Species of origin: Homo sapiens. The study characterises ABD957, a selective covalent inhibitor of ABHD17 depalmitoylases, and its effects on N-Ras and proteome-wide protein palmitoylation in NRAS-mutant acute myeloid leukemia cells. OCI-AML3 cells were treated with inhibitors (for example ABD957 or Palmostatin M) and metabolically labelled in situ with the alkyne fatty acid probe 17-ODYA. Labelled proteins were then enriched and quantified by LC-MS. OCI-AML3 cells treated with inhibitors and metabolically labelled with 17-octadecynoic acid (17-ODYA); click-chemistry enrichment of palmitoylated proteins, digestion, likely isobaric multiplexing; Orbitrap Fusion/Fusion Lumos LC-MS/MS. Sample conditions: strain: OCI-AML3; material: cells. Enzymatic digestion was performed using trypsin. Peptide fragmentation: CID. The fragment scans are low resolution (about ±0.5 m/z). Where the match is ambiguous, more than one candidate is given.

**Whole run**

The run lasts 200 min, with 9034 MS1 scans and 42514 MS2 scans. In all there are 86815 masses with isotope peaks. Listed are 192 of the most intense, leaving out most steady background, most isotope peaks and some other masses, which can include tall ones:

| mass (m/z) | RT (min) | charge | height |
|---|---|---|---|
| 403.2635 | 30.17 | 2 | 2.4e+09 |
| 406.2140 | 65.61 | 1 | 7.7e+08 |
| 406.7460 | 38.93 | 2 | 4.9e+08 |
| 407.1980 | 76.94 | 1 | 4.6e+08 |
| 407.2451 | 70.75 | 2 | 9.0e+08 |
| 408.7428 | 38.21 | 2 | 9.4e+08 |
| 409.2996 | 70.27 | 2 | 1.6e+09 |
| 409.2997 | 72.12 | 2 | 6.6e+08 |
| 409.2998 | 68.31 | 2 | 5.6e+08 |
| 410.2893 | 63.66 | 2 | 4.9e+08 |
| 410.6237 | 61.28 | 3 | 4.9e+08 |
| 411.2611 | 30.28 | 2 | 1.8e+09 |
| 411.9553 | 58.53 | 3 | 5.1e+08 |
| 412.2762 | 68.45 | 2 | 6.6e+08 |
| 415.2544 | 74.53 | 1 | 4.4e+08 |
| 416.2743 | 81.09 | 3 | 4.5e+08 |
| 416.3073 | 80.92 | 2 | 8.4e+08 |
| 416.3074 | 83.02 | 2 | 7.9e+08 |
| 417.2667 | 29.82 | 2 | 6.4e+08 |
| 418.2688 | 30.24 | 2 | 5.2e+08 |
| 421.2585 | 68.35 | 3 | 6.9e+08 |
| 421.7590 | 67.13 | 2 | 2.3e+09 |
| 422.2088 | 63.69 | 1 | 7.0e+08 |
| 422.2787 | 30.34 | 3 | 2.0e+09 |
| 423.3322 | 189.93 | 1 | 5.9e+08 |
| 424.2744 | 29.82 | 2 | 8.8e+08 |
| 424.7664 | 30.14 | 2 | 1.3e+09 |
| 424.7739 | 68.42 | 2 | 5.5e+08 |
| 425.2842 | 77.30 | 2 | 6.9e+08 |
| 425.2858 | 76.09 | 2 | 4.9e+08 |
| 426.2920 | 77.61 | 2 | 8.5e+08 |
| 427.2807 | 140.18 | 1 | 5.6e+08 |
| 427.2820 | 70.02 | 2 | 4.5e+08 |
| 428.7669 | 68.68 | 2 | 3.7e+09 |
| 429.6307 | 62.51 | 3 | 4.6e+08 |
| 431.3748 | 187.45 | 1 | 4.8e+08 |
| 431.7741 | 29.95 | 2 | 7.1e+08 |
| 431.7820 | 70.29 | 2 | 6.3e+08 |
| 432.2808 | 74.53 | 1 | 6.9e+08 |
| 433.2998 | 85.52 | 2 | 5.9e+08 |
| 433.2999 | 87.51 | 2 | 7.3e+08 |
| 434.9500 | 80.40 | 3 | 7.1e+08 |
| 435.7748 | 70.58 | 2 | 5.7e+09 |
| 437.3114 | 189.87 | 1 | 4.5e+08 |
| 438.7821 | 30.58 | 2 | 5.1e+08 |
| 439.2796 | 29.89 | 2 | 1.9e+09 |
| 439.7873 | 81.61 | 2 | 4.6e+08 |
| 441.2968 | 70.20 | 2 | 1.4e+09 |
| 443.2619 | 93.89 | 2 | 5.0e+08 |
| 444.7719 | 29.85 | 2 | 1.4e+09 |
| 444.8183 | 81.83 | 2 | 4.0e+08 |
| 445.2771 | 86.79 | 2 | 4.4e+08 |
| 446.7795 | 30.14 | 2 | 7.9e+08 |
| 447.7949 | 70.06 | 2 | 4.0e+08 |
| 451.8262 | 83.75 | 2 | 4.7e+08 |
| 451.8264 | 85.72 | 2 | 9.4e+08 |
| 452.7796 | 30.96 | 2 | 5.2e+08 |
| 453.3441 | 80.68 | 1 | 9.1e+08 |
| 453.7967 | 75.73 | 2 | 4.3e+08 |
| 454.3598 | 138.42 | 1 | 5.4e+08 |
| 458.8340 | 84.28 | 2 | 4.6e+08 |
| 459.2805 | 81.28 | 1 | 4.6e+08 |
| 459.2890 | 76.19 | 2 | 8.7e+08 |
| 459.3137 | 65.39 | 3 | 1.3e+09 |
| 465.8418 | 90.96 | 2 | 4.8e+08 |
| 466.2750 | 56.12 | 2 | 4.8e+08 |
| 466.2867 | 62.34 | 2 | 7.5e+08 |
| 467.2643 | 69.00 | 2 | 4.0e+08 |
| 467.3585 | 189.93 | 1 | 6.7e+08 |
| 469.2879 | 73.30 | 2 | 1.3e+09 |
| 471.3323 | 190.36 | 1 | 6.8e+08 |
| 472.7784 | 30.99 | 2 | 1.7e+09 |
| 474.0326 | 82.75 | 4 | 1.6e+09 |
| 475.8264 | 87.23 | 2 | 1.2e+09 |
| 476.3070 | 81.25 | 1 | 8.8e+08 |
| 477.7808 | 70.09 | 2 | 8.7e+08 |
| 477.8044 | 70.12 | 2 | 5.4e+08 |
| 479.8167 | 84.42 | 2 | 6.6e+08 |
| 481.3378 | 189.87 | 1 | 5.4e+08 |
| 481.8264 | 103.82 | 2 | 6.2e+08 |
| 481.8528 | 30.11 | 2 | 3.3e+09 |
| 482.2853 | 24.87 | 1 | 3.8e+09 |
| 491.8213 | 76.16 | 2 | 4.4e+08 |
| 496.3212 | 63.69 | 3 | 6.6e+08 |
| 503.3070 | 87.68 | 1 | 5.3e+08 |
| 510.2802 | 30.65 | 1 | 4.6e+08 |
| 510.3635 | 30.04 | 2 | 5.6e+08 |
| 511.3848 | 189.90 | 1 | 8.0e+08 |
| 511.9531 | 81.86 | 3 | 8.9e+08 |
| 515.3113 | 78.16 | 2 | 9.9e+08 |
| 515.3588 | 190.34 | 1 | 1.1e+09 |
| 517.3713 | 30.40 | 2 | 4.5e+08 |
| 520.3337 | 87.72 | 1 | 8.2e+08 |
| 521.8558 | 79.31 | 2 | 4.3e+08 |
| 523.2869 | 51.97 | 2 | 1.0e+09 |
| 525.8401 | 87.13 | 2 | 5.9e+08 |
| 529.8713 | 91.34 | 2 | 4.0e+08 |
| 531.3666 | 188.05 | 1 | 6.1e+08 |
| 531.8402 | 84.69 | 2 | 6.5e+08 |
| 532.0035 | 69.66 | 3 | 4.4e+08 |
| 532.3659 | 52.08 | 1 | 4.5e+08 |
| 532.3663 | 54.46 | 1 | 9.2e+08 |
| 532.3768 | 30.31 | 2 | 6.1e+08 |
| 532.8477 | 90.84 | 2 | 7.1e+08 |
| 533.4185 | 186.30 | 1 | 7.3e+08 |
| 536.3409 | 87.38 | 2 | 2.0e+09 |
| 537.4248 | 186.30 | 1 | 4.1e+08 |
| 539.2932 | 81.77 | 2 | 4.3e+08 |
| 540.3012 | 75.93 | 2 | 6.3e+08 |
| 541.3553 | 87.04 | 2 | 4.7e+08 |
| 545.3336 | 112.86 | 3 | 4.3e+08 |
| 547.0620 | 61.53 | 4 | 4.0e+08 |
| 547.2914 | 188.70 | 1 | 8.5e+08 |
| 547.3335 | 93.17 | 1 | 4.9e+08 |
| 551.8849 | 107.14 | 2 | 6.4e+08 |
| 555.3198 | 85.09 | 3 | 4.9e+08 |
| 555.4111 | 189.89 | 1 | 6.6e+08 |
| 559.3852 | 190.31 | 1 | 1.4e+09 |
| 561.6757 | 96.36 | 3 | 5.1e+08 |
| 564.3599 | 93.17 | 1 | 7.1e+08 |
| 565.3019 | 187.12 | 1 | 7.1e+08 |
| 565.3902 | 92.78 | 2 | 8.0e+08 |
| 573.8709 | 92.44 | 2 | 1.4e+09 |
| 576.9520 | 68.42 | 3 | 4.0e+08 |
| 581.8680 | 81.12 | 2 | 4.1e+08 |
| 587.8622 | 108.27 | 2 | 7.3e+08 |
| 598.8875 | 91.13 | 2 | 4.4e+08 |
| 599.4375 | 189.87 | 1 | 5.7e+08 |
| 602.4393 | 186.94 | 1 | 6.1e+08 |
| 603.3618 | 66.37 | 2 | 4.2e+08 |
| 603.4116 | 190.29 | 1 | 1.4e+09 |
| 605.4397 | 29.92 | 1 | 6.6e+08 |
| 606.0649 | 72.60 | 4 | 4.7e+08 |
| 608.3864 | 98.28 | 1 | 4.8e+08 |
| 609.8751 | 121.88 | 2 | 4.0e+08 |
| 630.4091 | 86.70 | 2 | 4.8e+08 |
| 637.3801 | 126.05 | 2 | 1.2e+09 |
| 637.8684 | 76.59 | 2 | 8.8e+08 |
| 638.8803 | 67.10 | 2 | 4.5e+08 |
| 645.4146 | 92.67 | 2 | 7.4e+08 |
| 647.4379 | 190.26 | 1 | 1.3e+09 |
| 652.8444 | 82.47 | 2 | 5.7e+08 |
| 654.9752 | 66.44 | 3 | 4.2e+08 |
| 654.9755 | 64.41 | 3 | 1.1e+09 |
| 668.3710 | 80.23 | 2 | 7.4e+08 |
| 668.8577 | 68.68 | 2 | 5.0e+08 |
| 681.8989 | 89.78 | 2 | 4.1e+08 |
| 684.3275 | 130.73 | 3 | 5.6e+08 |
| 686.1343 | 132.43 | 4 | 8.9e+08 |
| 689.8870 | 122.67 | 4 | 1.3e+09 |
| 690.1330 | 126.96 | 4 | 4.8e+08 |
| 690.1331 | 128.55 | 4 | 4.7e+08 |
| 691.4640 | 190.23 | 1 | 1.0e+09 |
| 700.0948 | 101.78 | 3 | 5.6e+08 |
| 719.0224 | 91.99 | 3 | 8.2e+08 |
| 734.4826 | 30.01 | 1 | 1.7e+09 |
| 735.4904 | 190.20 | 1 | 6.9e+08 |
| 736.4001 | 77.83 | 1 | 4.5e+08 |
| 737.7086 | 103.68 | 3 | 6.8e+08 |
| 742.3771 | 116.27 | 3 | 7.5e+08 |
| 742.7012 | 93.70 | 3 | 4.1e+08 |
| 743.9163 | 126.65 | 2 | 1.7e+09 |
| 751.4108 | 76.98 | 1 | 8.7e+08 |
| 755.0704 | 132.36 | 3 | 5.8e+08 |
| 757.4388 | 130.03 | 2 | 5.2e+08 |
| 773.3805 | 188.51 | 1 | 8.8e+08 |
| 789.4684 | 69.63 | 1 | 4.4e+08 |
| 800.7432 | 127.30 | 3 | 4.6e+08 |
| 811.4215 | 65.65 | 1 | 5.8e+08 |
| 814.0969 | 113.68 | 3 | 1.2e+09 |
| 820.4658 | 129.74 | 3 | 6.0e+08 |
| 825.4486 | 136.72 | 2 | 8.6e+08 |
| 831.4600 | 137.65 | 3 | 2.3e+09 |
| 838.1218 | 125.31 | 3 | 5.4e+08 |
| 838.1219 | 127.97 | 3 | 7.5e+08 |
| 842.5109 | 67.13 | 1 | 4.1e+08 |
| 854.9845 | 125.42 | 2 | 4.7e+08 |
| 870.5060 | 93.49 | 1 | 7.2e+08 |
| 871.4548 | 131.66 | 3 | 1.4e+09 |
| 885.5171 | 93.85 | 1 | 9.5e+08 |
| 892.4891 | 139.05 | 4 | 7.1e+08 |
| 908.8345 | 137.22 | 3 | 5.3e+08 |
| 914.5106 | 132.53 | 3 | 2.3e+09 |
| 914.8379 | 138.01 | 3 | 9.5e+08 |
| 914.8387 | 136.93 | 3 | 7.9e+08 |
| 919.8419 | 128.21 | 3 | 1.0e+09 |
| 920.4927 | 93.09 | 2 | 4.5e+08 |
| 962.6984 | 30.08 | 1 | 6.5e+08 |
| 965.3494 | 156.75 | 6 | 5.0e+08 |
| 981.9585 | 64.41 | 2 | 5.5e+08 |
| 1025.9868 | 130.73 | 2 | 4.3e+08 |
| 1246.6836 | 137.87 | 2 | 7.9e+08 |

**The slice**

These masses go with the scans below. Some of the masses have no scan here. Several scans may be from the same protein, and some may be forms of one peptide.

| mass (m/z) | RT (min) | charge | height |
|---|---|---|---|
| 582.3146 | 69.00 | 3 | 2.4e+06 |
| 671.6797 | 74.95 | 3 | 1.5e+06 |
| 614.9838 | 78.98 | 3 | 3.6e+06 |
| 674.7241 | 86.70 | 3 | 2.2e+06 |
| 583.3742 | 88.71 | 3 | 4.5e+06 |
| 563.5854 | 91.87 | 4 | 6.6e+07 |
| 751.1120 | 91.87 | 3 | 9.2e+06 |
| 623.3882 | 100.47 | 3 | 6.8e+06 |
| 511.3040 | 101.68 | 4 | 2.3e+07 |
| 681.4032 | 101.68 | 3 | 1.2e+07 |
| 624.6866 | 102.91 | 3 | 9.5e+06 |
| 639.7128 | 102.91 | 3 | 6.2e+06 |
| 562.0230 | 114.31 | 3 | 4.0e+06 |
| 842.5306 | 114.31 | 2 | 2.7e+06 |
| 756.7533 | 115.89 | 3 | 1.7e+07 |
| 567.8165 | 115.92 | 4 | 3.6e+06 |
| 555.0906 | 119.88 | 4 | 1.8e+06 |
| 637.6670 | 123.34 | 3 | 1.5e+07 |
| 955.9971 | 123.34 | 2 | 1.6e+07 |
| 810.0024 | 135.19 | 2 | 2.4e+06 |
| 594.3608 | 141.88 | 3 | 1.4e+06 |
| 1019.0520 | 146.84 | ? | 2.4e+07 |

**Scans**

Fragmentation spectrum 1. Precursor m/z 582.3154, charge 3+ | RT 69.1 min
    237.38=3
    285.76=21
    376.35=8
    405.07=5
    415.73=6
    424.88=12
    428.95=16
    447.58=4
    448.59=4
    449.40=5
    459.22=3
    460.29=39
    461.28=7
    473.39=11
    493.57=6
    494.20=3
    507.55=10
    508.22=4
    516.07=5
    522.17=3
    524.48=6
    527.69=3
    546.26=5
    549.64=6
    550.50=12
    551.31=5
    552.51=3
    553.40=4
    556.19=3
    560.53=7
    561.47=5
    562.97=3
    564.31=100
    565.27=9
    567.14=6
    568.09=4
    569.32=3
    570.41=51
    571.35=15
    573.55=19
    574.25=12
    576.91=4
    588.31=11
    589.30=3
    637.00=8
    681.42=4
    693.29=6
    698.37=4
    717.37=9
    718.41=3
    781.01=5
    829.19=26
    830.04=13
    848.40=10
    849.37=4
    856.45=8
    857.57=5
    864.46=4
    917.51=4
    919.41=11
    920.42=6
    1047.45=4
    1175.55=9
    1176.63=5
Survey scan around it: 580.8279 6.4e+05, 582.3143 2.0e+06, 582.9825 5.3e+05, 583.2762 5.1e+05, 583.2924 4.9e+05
Best hit: [TMT6plex]-TEEQMAQQPPK[TMT6plex]
Assignment confidence: 99%
Protein: GRAM domain-containing protein 4 (GRAMD4, Q6IC98)
Fragment matches:
m/z 285.76: y3++
m/z 376.35: y1
m/z 415.73: b5-H2O++
m/z 424.88: b5++
m/z 449.40: y6++
m/z 460.29: b2 or b6++
m/z 473.39: y2
m/z 553.40: y3-NH3
m/z 570.41: y3
m/z 588.31: b8++
m/z 637.00: b9++
m/z 681.42: y4-NH3
m/z 698.37: y4
m/z 717.37: b4
m/z 718.41: b4 isotope
m/z 848.40: b5
m/z 849.37: b5 isotope
m/z 919.41: b6
m/z 920.42: b6 isotope
m/z 1047.45: b7
m/z 1175.55: b8
m/z 1176.63: b8 isotope

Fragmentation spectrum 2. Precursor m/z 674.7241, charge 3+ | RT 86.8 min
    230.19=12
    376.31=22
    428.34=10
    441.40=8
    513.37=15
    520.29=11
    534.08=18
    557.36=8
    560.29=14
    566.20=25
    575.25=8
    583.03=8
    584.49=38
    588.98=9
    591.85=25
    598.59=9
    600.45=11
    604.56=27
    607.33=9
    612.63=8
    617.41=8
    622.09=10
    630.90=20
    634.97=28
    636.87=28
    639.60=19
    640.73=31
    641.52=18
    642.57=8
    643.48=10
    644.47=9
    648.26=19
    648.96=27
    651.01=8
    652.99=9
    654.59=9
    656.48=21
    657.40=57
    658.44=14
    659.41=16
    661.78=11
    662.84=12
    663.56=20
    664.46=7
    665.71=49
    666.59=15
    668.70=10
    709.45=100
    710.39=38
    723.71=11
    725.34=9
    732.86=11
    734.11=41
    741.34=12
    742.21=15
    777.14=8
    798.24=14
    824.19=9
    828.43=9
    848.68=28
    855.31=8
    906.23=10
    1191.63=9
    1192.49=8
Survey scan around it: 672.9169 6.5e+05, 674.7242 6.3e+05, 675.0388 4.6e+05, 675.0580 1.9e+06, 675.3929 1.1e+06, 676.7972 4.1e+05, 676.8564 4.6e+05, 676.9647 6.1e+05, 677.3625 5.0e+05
Best hit: NPDTQWITK[TMT6plex]PVHK[TMT6plex]
Assignment confidence: 99%
Protein: Large ribosomal subunit protein eL15 (RPL15, P61313)
Fragment matches:
m/z 376.31: y1
m/z 428.34: b7++ or b4
m/z 513.37: y2
m/z 534.08: y5++
m/z 566.20: y10+++
m/z 575.25: y6-H2O++
m/z 584.49: y6++
m/z 604.56: y11+++
m/z 636.87: y12+++
m/z 640.73: y7++
m/z 657.40: b9++
m/z 709.45: y4
m/z 710.39: y4 isotope
m/z 734.11: y8++
m/z 742.21: b6
m/z 798.24: y9++
m/z 824.19: b12++
m/z 848.68: y10++
m/z 855.31: b7
m/z 906.23: y11++

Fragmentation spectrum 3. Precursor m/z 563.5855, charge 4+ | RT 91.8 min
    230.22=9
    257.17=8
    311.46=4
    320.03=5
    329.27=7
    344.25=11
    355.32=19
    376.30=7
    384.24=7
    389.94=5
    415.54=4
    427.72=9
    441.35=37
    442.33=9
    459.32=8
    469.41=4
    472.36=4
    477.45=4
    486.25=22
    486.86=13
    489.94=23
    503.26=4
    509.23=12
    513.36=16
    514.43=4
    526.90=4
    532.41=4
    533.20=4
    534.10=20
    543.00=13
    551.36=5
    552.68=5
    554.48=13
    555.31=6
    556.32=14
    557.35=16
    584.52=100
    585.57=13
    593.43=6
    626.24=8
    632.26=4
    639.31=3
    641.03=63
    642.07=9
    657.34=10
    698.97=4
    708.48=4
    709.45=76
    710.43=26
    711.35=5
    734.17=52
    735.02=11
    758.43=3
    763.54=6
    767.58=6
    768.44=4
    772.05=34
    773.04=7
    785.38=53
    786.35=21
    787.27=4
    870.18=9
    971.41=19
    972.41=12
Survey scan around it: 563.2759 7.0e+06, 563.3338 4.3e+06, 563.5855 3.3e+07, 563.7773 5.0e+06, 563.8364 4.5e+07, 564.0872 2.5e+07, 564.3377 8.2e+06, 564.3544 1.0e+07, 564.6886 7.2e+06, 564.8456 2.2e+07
Against scan 2, this peptide measures about 229.16 Da heavier. Recurring here: scan 2's y1, y2, y4, y6++, y7++ and y8++. Moved by the same mass, divided by the ion's charge: scan 2's b6 to 971.41, b9++ to 772.05.
Best hit: [TMT6plex]-NPDTQWITK[TMT6plex]PVHK[TMT6plex]
Assignment confidence: 99%
Protein: Large ribosomal subunit protein eL15 (RPL15, P61313)
Fragment matches:
m/z 257.17: y2++
m/z 344.25: b1
m/z 355.32: y4++
m/z 376.30: y1
m/z 427.72: y7+++
m/z 441.35: b2
m/z 442.33: b2 isotope
m/z 486.25: b6++
m/z 489.94: y8+++
m/z 513.36: y2
m/z 514.43: y2 isotope
m/z 534.10: y5++ or b7-H2O++
m/z 543.00: b7++
m/z 556.32: b3
m/z 584.52: y6++
m/z 593.43: b8++
m/z 639.31: b4-H2O
m/z 641.03: y7++
m/z 657.34: b4
m/z 709.45: y4
m/z 710.43: y4 isotope
m/z 734.17: y8++
m/z 772.05: b9++
m/z 785.38: b5
m/z 786.35: b5 isotope
m/z 870.18: b11++
m/z 971.41: b6
m/z 972.41: b6 isotope

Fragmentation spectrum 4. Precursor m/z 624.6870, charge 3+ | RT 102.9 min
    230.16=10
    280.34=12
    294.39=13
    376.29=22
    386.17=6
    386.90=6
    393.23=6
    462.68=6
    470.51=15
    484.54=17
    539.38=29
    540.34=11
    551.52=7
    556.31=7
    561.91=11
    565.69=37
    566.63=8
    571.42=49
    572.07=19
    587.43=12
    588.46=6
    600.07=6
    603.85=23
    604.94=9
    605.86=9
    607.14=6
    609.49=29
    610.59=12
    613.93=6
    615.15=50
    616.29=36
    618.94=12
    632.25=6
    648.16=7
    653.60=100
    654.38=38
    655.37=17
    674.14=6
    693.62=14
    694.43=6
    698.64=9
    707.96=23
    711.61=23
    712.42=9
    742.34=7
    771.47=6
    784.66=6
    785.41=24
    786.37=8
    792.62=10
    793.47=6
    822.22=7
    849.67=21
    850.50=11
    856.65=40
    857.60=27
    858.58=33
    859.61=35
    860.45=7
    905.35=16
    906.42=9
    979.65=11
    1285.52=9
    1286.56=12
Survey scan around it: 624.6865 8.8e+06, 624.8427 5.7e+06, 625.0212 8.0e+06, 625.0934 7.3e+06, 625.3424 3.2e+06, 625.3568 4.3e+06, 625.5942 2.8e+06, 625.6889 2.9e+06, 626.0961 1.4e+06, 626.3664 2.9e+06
Best hit: [TMT6plex]-K[TMT6plex]PSPVYSFGFER
Assignment confidence: 99%
Protein: Zinc transporter 6 (SLC30A6, Q6NXT4)
Fragment matches:
m/z 294.39: b1++
m/z 386.17: b3++
m/z 484.54: b5++
m/z 551.52: y9++
m/z 565.69: b6++
m/z 587.43: b1
m/z 588.46: b1 isotope
m/z 609.49: b7++
m/z 618.94: prec-H2O+++
m/z 674.14: b8-H2O++
m/z 711.61: b9++
m/z 742.34: y6
m/z 771.47: b3
m/z 785.41: b10++
m/z 849.67: b11++
m/z 905.35: y7
m/z 906.42: y7 isotope
m/z 1285.52: y11

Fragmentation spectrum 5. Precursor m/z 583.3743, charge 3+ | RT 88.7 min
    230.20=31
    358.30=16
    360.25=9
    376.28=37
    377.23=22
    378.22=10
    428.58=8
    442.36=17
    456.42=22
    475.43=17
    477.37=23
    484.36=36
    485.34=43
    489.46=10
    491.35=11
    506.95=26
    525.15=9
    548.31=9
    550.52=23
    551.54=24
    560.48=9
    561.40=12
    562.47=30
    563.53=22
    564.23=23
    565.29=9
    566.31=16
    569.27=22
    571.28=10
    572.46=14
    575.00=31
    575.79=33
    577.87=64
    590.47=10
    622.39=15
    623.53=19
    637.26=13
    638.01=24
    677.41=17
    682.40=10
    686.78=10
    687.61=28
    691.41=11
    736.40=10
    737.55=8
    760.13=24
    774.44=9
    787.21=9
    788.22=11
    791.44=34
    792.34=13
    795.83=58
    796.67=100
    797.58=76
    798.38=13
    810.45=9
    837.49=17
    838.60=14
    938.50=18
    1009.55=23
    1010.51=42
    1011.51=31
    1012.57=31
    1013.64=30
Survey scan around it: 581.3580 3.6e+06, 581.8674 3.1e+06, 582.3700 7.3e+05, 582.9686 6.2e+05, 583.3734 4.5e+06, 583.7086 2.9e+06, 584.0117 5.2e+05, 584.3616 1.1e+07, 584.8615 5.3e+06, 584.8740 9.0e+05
Best hit: [TMT6plex]-GAK[TMT6plex]PVTNFVK[TMT6plex]
Assignment confidence: 99%
Protein: GRAM domain-containing protein 4 (GRAMD4, Q6IC98)
Fragment matches:
m/z 376.28: y1
m/z 456.42: b5++
m/z 475.43: y2
m/z 506.95: b6++
m/z 564.23: b7++
m/z 622.39: y3
m/z 736.40: y4
m/z 837.49: y5
m/z 1012.57: b6

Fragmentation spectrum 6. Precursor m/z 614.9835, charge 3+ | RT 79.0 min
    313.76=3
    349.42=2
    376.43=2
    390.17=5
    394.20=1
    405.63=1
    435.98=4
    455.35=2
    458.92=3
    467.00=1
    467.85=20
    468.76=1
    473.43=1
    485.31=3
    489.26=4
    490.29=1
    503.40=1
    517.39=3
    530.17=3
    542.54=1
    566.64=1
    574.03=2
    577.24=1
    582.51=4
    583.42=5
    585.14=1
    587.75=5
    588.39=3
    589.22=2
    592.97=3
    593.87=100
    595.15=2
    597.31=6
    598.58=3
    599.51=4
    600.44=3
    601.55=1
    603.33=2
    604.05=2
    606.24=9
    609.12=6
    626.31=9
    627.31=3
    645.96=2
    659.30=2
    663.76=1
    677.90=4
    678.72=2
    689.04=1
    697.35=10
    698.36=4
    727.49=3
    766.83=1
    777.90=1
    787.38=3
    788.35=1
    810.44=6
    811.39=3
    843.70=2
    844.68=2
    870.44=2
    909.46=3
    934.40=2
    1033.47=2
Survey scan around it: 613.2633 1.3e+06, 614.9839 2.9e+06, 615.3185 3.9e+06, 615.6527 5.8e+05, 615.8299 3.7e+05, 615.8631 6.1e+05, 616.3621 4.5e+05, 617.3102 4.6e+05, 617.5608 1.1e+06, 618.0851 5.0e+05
Best hit: [TMT6plex]-DANEQM[Oxidation]VLAHVTNR
Assignment confidence: 99%
Protein: Zinc transporter 6 (SLC30A6, Q6NXT4)
Fragment matches:
m/z 313.76: y5++
m/z 390.17: y3
m/z 467.85: b6++
m/z 489.26: y4
m/z 490.29: y4 isotope
m/z 517.39: b7++
m/z 530.17: b3
m/z 592.97: y10++
m/z 626.31: y5
m/z 627.31: y5 isotope
m/z 659.30: b4
m/z 677.90: b10++
m/z 697.35: y6
m/z 698.36: y6 isotope
m/z 727.49: b11++
m/z 787.38: b5
m/z 788.35: b5 isotope
m/z 810.44: y7
m/z 811.39: y7 isotope
m/z 909.46: y8
m/z 934.40: b6
m/z 1033.47: b7

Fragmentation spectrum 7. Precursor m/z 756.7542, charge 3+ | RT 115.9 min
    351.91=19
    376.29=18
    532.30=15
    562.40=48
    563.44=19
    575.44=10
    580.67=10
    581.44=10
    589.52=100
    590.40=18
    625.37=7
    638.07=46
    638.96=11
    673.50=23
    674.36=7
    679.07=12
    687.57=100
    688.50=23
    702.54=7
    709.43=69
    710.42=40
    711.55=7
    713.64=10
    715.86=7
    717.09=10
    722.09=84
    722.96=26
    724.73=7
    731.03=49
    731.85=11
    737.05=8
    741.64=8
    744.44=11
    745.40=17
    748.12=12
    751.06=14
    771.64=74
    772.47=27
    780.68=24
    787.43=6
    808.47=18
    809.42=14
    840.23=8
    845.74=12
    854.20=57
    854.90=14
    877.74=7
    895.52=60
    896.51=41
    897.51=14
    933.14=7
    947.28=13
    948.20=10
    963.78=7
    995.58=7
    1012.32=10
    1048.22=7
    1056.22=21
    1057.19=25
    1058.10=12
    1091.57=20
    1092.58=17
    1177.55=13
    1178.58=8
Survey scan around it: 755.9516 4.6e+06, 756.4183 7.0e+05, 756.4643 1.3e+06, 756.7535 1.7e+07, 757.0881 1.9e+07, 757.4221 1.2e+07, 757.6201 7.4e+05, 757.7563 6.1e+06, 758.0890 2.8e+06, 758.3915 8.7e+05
Best hit: [TMT6plex]-K[TMT6plex]DC[Carbamidomethyl]SNNPVSVFWK[TMT6plex]
Assignment confidence: 99%
Protein: ADP-ribosyl cyclase/cyclic ADP-ribose hydrolase 1 (CD38, P28907)
Fragment matches:
m/z 351.91: b2++
m/z 376.29: y1
m/z 532.30: b5++
m/z 562.40: y2
m/z 563.44: y2 isotope
m/z 589.52: b6++
m/z 638.07: b7++
m/z 687.57: b8++
m/z 702.54: b2
m/z 709.43: y3
m/z 710.42: y3 isotope
m/z 722.09: b9-H2O++
m/z 731.03: b9++
m/z 751.06: prec-H2O+++
m/z 771.64: b10-H2O++
m/z 780.68: b10++
m/z 808.47: y4
m/z 854.20: b11++
m/z 895.52: y5
m/z 896.51: y5 isotope
m/z 947.28: b12++
m/z 1091.57: y7
m/z 1092.58: y7 isotope
m/z 1177.55: b6
m/z 1178.58: b6 isotope

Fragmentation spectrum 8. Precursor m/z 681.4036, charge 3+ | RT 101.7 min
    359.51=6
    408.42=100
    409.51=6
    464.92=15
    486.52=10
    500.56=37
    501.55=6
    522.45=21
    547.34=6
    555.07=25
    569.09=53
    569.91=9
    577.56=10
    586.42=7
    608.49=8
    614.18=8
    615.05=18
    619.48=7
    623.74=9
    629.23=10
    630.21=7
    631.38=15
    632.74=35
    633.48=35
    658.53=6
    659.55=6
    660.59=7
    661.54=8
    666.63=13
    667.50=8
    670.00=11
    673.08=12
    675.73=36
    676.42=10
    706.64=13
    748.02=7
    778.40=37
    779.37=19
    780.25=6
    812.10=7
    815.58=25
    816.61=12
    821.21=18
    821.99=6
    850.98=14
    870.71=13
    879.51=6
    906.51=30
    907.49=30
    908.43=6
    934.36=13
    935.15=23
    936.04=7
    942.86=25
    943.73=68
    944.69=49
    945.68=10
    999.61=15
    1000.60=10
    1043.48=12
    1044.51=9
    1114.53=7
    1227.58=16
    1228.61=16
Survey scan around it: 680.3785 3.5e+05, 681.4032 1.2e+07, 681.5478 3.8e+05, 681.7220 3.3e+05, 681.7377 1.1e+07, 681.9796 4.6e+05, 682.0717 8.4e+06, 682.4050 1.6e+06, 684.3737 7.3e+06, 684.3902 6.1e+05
Best hit: [TMT6plex]-IK[TMT6plex]DLAHQFTQVQR
Assignment confidence: 99%
Protein: ADP-ribosyl cyclase/cyclic ADP-ribose hydrolase 1 (CD38, P28907)
Fragment matches:
m/z 408.42: b3++
m/z 464.92: b4++
m/z 500.56: b5++
m/z 522.45: y8++
m/z 569.09: b6++
m/z 631.38: y5
m/z 632.74: b7++
m/z 675.73: prec-H2O+++
m/z 706.64: b8++
m/z 748.02: b9-H2O++
m/z 778.40: y6
m/z 779.37: y6 isotope
m/z 812.10: b10-H2O++
m/z 815.58: b3
m/z 816.61: b3 isotope
m/z 821.21: b10++
m/z 870.71: b11++
m/z 906.51: y7
m/z 999.61: b5
m/z 1000.60: b5 isotope
m/z 1043.48: y8
m/z 1044.51: y8 isotope
m/z 1114.53: y9
m/z 1227.58: y10

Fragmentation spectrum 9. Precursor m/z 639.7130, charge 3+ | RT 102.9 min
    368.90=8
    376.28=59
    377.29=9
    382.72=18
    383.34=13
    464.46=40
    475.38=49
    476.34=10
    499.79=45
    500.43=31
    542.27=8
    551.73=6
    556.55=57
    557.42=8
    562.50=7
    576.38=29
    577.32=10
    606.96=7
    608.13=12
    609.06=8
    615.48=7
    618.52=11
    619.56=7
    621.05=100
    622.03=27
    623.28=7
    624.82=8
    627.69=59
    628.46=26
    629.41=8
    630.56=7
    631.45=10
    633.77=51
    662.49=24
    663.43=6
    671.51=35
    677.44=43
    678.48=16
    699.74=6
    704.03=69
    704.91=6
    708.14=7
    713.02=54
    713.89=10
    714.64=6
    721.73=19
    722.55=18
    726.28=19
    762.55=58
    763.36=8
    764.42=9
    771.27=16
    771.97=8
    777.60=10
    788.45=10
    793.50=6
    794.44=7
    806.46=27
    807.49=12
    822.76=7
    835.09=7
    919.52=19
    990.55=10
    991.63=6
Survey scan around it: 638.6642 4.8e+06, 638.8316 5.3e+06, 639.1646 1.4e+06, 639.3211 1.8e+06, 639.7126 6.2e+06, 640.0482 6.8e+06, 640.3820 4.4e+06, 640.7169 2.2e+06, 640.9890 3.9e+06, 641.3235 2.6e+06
Best hit: [TMT6plex]-IGQVHYALETTVK[TMT6plex]
Assignment confidence: 99%
Protein: Leucyl-cystinyl aminopeptidase (LNPEP, Q9UIQ6)
Fragment matches:
m/z 376.28: y1
m/z 377.29: y1 isotope
m/z 382.72: b5++
m/z 464.46: b6++
m/z 475.38: y2
m/z 476.34: y2 isotope
m/z 499.79: b7++
m/z 556.55: b8++
m/z 576.38: y3
m/z 621.05: b9++
m/z 633.77: prec-H2O+++
m/z 662.49: b10-H2O++
m/z 671.51: b10++
m/z 677.44: y4
m/z 678.48: y4 isotope
m/z 713.02: b11-H2O++
m/z 762.55: b12-H2O++
m/z 764.42: b5
m/z 806.46: y5
m/z 807.49: y5 isotope
m/z 919.52: y6
m/z 990.55: y7
m/z 991.63: y7 isotope

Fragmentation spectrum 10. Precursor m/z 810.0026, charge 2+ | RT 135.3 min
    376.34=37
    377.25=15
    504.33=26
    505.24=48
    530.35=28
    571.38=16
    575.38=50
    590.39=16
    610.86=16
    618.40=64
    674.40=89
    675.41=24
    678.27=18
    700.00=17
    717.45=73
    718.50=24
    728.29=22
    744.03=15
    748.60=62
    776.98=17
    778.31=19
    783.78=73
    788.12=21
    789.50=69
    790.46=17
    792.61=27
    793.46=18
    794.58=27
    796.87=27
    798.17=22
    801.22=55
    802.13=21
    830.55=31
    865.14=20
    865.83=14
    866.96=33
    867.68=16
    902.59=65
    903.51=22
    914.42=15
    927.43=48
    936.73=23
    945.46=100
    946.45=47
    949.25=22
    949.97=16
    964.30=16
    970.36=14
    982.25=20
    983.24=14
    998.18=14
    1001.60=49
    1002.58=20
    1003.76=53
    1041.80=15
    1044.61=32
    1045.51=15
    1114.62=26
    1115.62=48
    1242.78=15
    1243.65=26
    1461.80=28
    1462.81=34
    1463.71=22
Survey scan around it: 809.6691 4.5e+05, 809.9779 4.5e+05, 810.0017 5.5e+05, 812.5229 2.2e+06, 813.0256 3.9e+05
Best hit: [TMT6plex]-FQLVLDVAQK[TMT6plex]
Assignment confidence: 99%
Protein: GRAM domain-containing protein 4 (GRAMD4, Q6IC98)
Fragment matches:
m/z 376.34: y1
m/z 377.25: b1
m/z 504.33: y2
m/z 505.24: b2
m/z 575.38: y3
m/z 590.39: a3
m/z 618.40: b3
m/z 674.40: y4
m/z 675.41: y4 isotope
m/z 717.45: b4
m/z 718.50: b4 isotope
m/z 789.50: y5
m/z 790.46: y5 isotope
m/z 801.22: prec-H2O++
m/z 830.55: b5
m/z 902.59: y6
m/z 903.51: y6 isotope
m/z 945.46: b6
m/z 946.45: b6 isotope
m/z 1001.60: y7
m/z 1002.58: y7 isotope
m/z 1044.61: b7
m/z 1045.51: b7 isotope
m/z 1114.62: y8
m/z 1115.62: b8
m/z 1242.78: y9
m/z 1243.65: b9

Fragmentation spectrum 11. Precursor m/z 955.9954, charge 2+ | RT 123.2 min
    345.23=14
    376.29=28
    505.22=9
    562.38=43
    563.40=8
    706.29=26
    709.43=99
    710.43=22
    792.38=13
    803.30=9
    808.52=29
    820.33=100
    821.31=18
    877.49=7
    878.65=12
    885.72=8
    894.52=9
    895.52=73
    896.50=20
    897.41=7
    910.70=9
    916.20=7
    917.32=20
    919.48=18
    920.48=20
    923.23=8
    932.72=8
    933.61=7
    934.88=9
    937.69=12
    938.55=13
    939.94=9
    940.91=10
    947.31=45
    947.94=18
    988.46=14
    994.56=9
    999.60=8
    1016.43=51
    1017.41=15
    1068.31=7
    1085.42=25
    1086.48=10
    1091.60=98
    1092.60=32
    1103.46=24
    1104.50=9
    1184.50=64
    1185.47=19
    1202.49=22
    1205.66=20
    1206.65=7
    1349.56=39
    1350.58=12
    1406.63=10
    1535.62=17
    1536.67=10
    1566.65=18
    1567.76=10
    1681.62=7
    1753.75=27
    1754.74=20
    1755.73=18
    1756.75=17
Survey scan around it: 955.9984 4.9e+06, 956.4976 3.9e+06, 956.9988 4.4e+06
Against scan 7, this peptide measures about 357.26 Da lighter. Shared peaks include that scan's y1, y2, y3, y4, y5 and y7. Shifted by that mass: scan 7's b2 to 345.23 (b1 here), b6 to 820.33 (b5 here).
Best hit: [TMT6plex]-DC[Carbamidomethyl]SNNPVSVFWK[TMT6plex]
Assignment confidence: 99%
Protein: ADP-ribosyl cyclase/cyclic ADP-ribose hydrolase 1 (CD38, P28907)
Fragment matches:
m/z 345.23: b1
m/z 376.29: y1
m/z 505.22: b2
m/z 562.38: y2
m/z 563.40: y2 isotope
m/z 706.29: b4
m/z 709.43: y3
m/z 710.43: y3 isotope
m/z 792.38: a5
m/z 803.30: b5-NH3
m/z 808.52: y4
m/z 820.33: b5
m/z 821.31: b5 isotope
m/z 877.49: y5-H2O
m/z 895.52: y5
m/z 896.50: y5 isotope
m/z 917.32: b6
m/z 947.31: prec-H2O++
m/z 988.46: a7
m/z 994.56: y6
m/z 1016.43: b7
m/z 1017.41: b7 isotope
m/z 1085.42: b8-H2O
m/z 1091.60: y7
m/z 1092.60: y7 isotope
m/z 1103.46: b8
m/z 1104.50: b8 isotope
m/z 1184.50: b9-H2O
m/z 1185.47: b9-H2O isotope
m/z 1202.49: b9
m/z 1205.66: y8
m/z 1206.65: y8 isotope
m/z 1349.56: b10
m/z 1350.58: b10 isotope
m/z 1406.63: y10
m/z 1535.62: b11
m/z 1536.67: b11 isotope
m/z 1566.65: y11
m/z 1567.76: y11 isotope

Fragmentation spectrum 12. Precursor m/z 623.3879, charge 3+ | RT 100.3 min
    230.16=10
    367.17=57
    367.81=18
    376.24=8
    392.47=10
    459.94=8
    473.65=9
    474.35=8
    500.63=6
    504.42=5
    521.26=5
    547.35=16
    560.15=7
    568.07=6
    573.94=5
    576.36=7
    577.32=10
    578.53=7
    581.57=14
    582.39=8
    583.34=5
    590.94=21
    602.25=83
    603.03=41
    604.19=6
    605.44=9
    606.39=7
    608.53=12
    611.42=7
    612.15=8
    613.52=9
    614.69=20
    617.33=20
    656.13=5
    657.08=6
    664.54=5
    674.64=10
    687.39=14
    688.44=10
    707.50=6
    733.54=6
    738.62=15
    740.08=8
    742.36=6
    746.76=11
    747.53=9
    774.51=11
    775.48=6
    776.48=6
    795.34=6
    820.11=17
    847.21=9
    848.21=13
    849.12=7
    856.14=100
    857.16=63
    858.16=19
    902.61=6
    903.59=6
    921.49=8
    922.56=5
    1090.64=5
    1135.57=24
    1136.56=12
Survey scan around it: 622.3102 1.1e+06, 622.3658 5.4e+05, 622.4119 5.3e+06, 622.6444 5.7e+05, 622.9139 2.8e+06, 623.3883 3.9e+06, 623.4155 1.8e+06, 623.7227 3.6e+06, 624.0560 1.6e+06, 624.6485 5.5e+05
Best hit: [TMT6plex]-YQSVSLLDK[TMT6plex]K[TMT6plex]
Assignment confidence: 99%
Protein: Leucyl-cystinyl aminopeptidase (LNPEP, Q9UIQ6)
Fragment matches:
m/z 367.17: y2++
m/z 376.24: y1
m/z 521.26: b2
m/z 581.57: y6++
m/z 617.33: prec-H2O+++
m/z 674.64: y8++
m/z 707.50: b4
m/z 733.54: y2
m/z 738.62: y9++
m/z 746.76: b9++
m/z 1135.57: b8
m/z 1136.56: b8 isotope

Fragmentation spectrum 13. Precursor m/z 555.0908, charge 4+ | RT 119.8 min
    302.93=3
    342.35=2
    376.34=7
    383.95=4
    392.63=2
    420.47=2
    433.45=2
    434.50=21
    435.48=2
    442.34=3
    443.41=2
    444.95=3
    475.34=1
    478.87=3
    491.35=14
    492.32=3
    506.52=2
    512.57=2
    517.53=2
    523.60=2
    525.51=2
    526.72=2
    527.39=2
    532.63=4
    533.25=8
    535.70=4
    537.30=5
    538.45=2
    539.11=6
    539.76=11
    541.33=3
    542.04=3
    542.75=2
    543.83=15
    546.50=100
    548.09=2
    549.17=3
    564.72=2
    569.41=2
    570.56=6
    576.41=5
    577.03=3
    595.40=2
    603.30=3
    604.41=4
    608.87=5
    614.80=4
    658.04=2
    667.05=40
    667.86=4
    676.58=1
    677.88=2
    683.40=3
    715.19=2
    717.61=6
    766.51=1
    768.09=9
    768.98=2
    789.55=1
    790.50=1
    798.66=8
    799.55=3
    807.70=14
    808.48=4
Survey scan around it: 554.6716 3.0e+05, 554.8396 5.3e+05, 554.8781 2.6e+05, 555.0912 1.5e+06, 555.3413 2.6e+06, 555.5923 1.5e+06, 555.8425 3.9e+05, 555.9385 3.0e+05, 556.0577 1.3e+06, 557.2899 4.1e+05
Best hit: [TMT6plex]-VLLQTTPPHVIGQLDK[TMT6plex]
Assignment confidence: 99%
Protein: Zinc transporter 6 (SLC30A6, Q6NXT4)
Fragment matches:
m/z 376.34: y1
m/z 442.34: b2
m/z 491.35: y2
m/z 492.32: y2 isotope
m/z 604.41: y3
m/z 667.05: y10++
m/z 683.40: b4
m/z 768.09: y12++
m/z 807.70: b13++

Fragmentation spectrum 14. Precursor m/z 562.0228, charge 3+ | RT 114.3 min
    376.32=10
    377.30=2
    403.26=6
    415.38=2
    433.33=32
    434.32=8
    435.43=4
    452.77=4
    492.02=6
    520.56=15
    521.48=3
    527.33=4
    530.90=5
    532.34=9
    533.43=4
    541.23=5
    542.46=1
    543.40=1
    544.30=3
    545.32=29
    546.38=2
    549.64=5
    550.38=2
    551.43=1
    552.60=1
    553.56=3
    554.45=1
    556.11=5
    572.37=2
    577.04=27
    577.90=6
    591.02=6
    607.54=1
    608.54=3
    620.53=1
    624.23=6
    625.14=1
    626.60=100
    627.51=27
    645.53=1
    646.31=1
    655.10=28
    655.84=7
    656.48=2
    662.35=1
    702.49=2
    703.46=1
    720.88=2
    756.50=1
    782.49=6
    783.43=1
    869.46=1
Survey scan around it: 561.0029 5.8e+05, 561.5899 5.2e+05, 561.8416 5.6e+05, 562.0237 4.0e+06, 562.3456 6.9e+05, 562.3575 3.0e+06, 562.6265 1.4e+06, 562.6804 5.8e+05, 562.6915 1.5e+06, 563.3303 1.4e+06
Best hit: [TMT6plex]-ALAGQAAGLGLVGK[TMT6plex]
Assignment confidence: 99%
Protein: Leukotriene B4 receptor 1 (LTB4R, Q15722)
Fragment matches:
m/z 376.32: y1
m/z 377.30: y1 isotope
m/z 433.33: y2
m/z 434.32: y2 isotope
m/z 492.02: b9++
m/z 520.56: b10++
m/z 532.34: y3
m/z 533.43: y3 isotope
m/z 577.04: b11++
m/z 626.60: b12++
m/z 655.10: b13++
m/z 702.49: y5
m/z 703.46: y5 isotope

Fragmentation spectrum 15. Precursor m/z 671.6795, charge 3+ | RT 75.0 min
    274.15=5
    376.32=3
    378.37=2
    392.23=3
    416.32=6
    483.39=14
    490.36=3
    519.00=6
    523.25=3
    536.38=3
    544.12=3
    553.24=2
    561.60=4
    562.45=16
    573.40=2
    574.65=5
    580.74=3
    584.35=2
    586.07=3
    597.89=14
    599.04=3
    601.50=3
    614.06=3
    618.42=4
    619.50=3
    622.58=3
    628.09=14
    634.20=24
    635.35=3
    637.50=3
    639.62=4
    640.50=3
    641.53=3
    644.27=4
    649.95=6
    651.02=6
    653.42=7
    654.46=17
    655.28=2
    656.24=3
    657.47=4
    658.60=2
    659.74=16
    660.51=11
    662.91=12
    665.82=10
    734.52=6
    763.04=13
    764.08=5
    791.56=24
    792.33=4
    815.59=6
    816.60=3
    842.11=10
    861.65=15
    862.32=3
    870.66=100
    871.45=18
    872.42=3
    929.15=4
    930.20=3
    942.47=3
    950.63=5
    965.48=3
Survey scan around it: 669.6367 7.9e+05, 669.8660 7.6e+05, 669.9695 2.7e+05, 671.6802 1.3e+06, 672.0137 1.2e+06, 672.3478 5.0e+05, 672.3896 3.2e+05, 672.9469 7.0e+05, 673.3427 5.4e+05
Best hit: IC[Carbamidomethyl]GTGGC[Carbamidomethyl]LASAPLHQNK[TMT6plex]
Assignment confidence: 99%
Protein: SPRY domain-containing protein 7 (SPRYD7, Q5W111)
Fragment matches:
m/z 274.15: b2
m/z 376.32: y1
m/z 483.39: y6++
m/z 490.36: y2
m/z 562.45: y8++
m/z 597.89: y9++
m/z 618.42: y3
m/z 634.20: y16+++
m/z 654.46: y10++
m/z 665.82: prec-H2O+++
m/z 734.52: y11++
m/z 763.04: y12++
m/z 791.56: y13++
m/z 842.11: y14++
m/z 861.65: y15-H2O++
m/z 870.66: y15++
m/z 950.63: y16++
m/z 965.48: y6

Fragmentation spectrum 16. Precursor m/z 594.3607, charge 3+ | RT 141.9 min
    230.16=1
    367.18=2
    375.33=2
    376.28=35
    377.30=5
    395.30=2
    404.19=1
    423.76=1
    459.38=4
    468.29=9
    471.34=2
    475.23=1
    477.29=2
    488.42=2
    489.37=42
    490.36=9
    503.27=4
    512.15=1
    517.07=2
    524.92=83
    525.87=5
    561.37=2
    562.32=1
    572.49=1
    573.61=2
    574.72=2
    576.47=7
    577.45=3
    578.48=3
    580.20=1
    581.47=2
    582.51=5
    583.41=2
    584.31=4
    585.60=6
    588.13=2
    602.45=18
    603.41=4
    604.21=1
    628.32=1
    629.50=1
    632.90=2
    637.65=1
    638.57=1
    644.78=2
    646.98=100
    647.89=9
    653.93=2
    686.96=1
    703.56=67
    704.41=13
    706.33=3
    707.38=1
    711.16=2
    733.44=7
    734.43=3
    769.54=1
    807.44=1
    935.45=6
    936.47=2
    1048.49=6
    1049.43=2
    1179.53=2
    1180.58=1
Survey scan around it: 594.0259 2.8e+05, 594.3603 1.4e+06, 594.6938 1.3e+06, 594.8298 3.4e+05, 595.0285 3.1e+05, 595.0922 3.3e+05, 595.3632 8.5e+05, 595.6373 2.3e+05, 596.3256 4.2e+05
Best hit: [TMT6plex]-EAYLTQLMIIK[TMT6plex]
Assignment confidence: 99%
Protein: Immunoglobulin alpha Fc receptor (FCAR, P24071)
Fragment matches:
m/z 376.28: y1
m/z 377.30: y1 isotope
m/z 459.38: b6-H2O++
m/z 468.29: b6++
m/z 489.37: y2
m/z 490.36: y2 isotope
m/z 524.92: b7++
m/z 581.47: b8-H2O++
m/z 584.31: y3-H2O
m/z 602.45: y3
m/z 603.41: y3 isotope
m/z 646.98: b9++
m/z 703.56: b10++
m/z 706.33: b4
m/z 707.38: b4 isotope
m/z 733.44: y4
m/z 734.43: y4 isotope
m/z 807.44: b5
m/z 935.45: b6
m/z 936.47: b6 isotope
m/z 1048.49: b7
m/z 1049.43: b7 isotope
m/z 1179.53: b8
m/z 1180.58: b8 isotope

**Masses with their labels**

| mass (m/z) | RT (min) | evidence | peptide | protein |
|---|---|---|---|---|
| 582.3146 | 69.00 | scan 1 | [TMT6plex]-TEEQMAQQPPK[TMT6plex] | GRAMD4 |
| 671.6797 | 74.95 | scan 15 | IC[Carbamidomethyl]GTGGC[Carbamidomethyl]LASAPLHQNK[TMT6plex] | SPRYD7 |
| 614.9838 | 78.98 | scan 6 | [TMT6plex]-DANEQM[Oxidation]VLAHVTNR | SLC30A6 |
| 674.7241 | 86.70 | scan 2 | NPDTQWITK[TMT6plex]PVHK[TMT6plex] | RPL15 |
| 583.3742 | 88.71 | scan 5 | [TMT6plex]-GAK[TMT6plex]PVTNFVK[TMT6plex] | GRAMD4 |
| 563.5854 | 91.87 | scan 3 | [TMT6plex]-NPDTQWITK[TMT6plex]PVHK[TMT6plex] | RPL15 |
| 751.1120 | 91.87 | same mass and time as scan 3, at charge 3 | [TMT6plex]-NPDTQWITK[TMT6plex]PVHK[TMT6plex] | RPL15 |
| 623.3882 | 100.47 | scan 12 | [TMT6plex]-YQSVSLLDK[TMT6plex]K[TMT6plex] | LNPEP |
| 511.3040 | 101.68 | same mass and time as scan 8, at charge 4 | [TMT6plex]-IK[TMT6plex]DLAHQFTQVQR | CD38 |
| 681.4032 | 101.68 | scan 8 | [TMT6plex]-IK[TMT6plex]DLAHQFTQVQR | CD38 |
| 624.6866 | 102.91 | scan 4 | [TMT6plex]-K[TMT6plex]PSPVYSFGFER | SLC30A6 |
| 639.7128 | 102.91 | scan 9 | [TMT6plex]-IGQVHYALETTVK[TMT6plex] | LNPEP |
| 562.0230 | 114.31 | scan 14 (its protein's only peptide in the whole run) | [TMT6plex]-ALAGQAAGLGLVGK[TMT6plex] | LTB4R (rests on one peptide) |
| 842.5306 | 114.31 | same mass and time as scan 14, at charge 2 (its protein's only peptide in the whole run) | [TMT6plex]-ALAGQAAGLGLVGK[TMT6plex] | LTB4R (rests on one peptide) |
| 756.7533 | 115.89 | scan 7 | [TMT6plex]-K[TMT6plex]DC[Carbamidomethyl]SNNPVSVFWK[TMT6plex] | CD38 |
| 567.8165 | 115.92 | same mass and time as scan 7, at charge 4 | [TMT6plex]-K[TMT6plex]DC[Carbamidomethyl]SNNPVSVFWK[TMT6plex] | CD38 |
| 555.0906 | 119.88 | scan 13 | [TMT6plex]-VLLQTTPPHVIGQLDK[TMT6plex] | SLC30A6 |
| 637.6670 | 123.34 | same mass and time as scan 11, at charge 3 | [TMT6plex]-DC[Carbamidomethyl]SNNPVSVFWK[TMT6plex] | CD38 |
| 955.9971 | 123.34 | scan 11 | [TMT6plex]-DC[Carbamidomethyl]SNNPVSVFWK[TMT6plex] | CD38 |
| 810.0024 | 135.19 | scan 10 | [TMT6plex]-FQLVLDVAQK[TMT6plex] | GRAMD4 |
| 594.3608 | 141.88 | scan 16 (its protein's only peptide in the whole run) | [TMT6plex]-EAYLTQLMIIK[TMT6plex] | FCAR (rests on one peptide) |
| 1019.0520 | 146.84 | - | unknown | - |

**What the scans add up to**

- Scans 1, 5 and 10: 3 peptides of GRAM domain-containing protein 4 (GRAMD4, Q6IC98). These scans cover residues 136-146, 211-220 and 299-308 of its 578 residues.
- Scans 4, 6 and 13: 3 peptides of Zinc transporter 6 (SLC30A6, Q6NXT4). These scans cover residues 87-98, 253-268 and 306-319 of its 461 residues.
- Scans 7, 8 and 11: 3 peptides of ADP-ribosyl cyclase/cyclic ADP-ribose hydrolase 1 (CD38, P28907). These scans cover residues 128-140 and 178-190 of its 300 residues.
- Scans 9 and 12: 2 peptides of Leucyl-cystinyl aminopeptidase (LNPEP, Q9UIQ6). These scans cover residues 387-399 and 668-677 of its 1025 residues.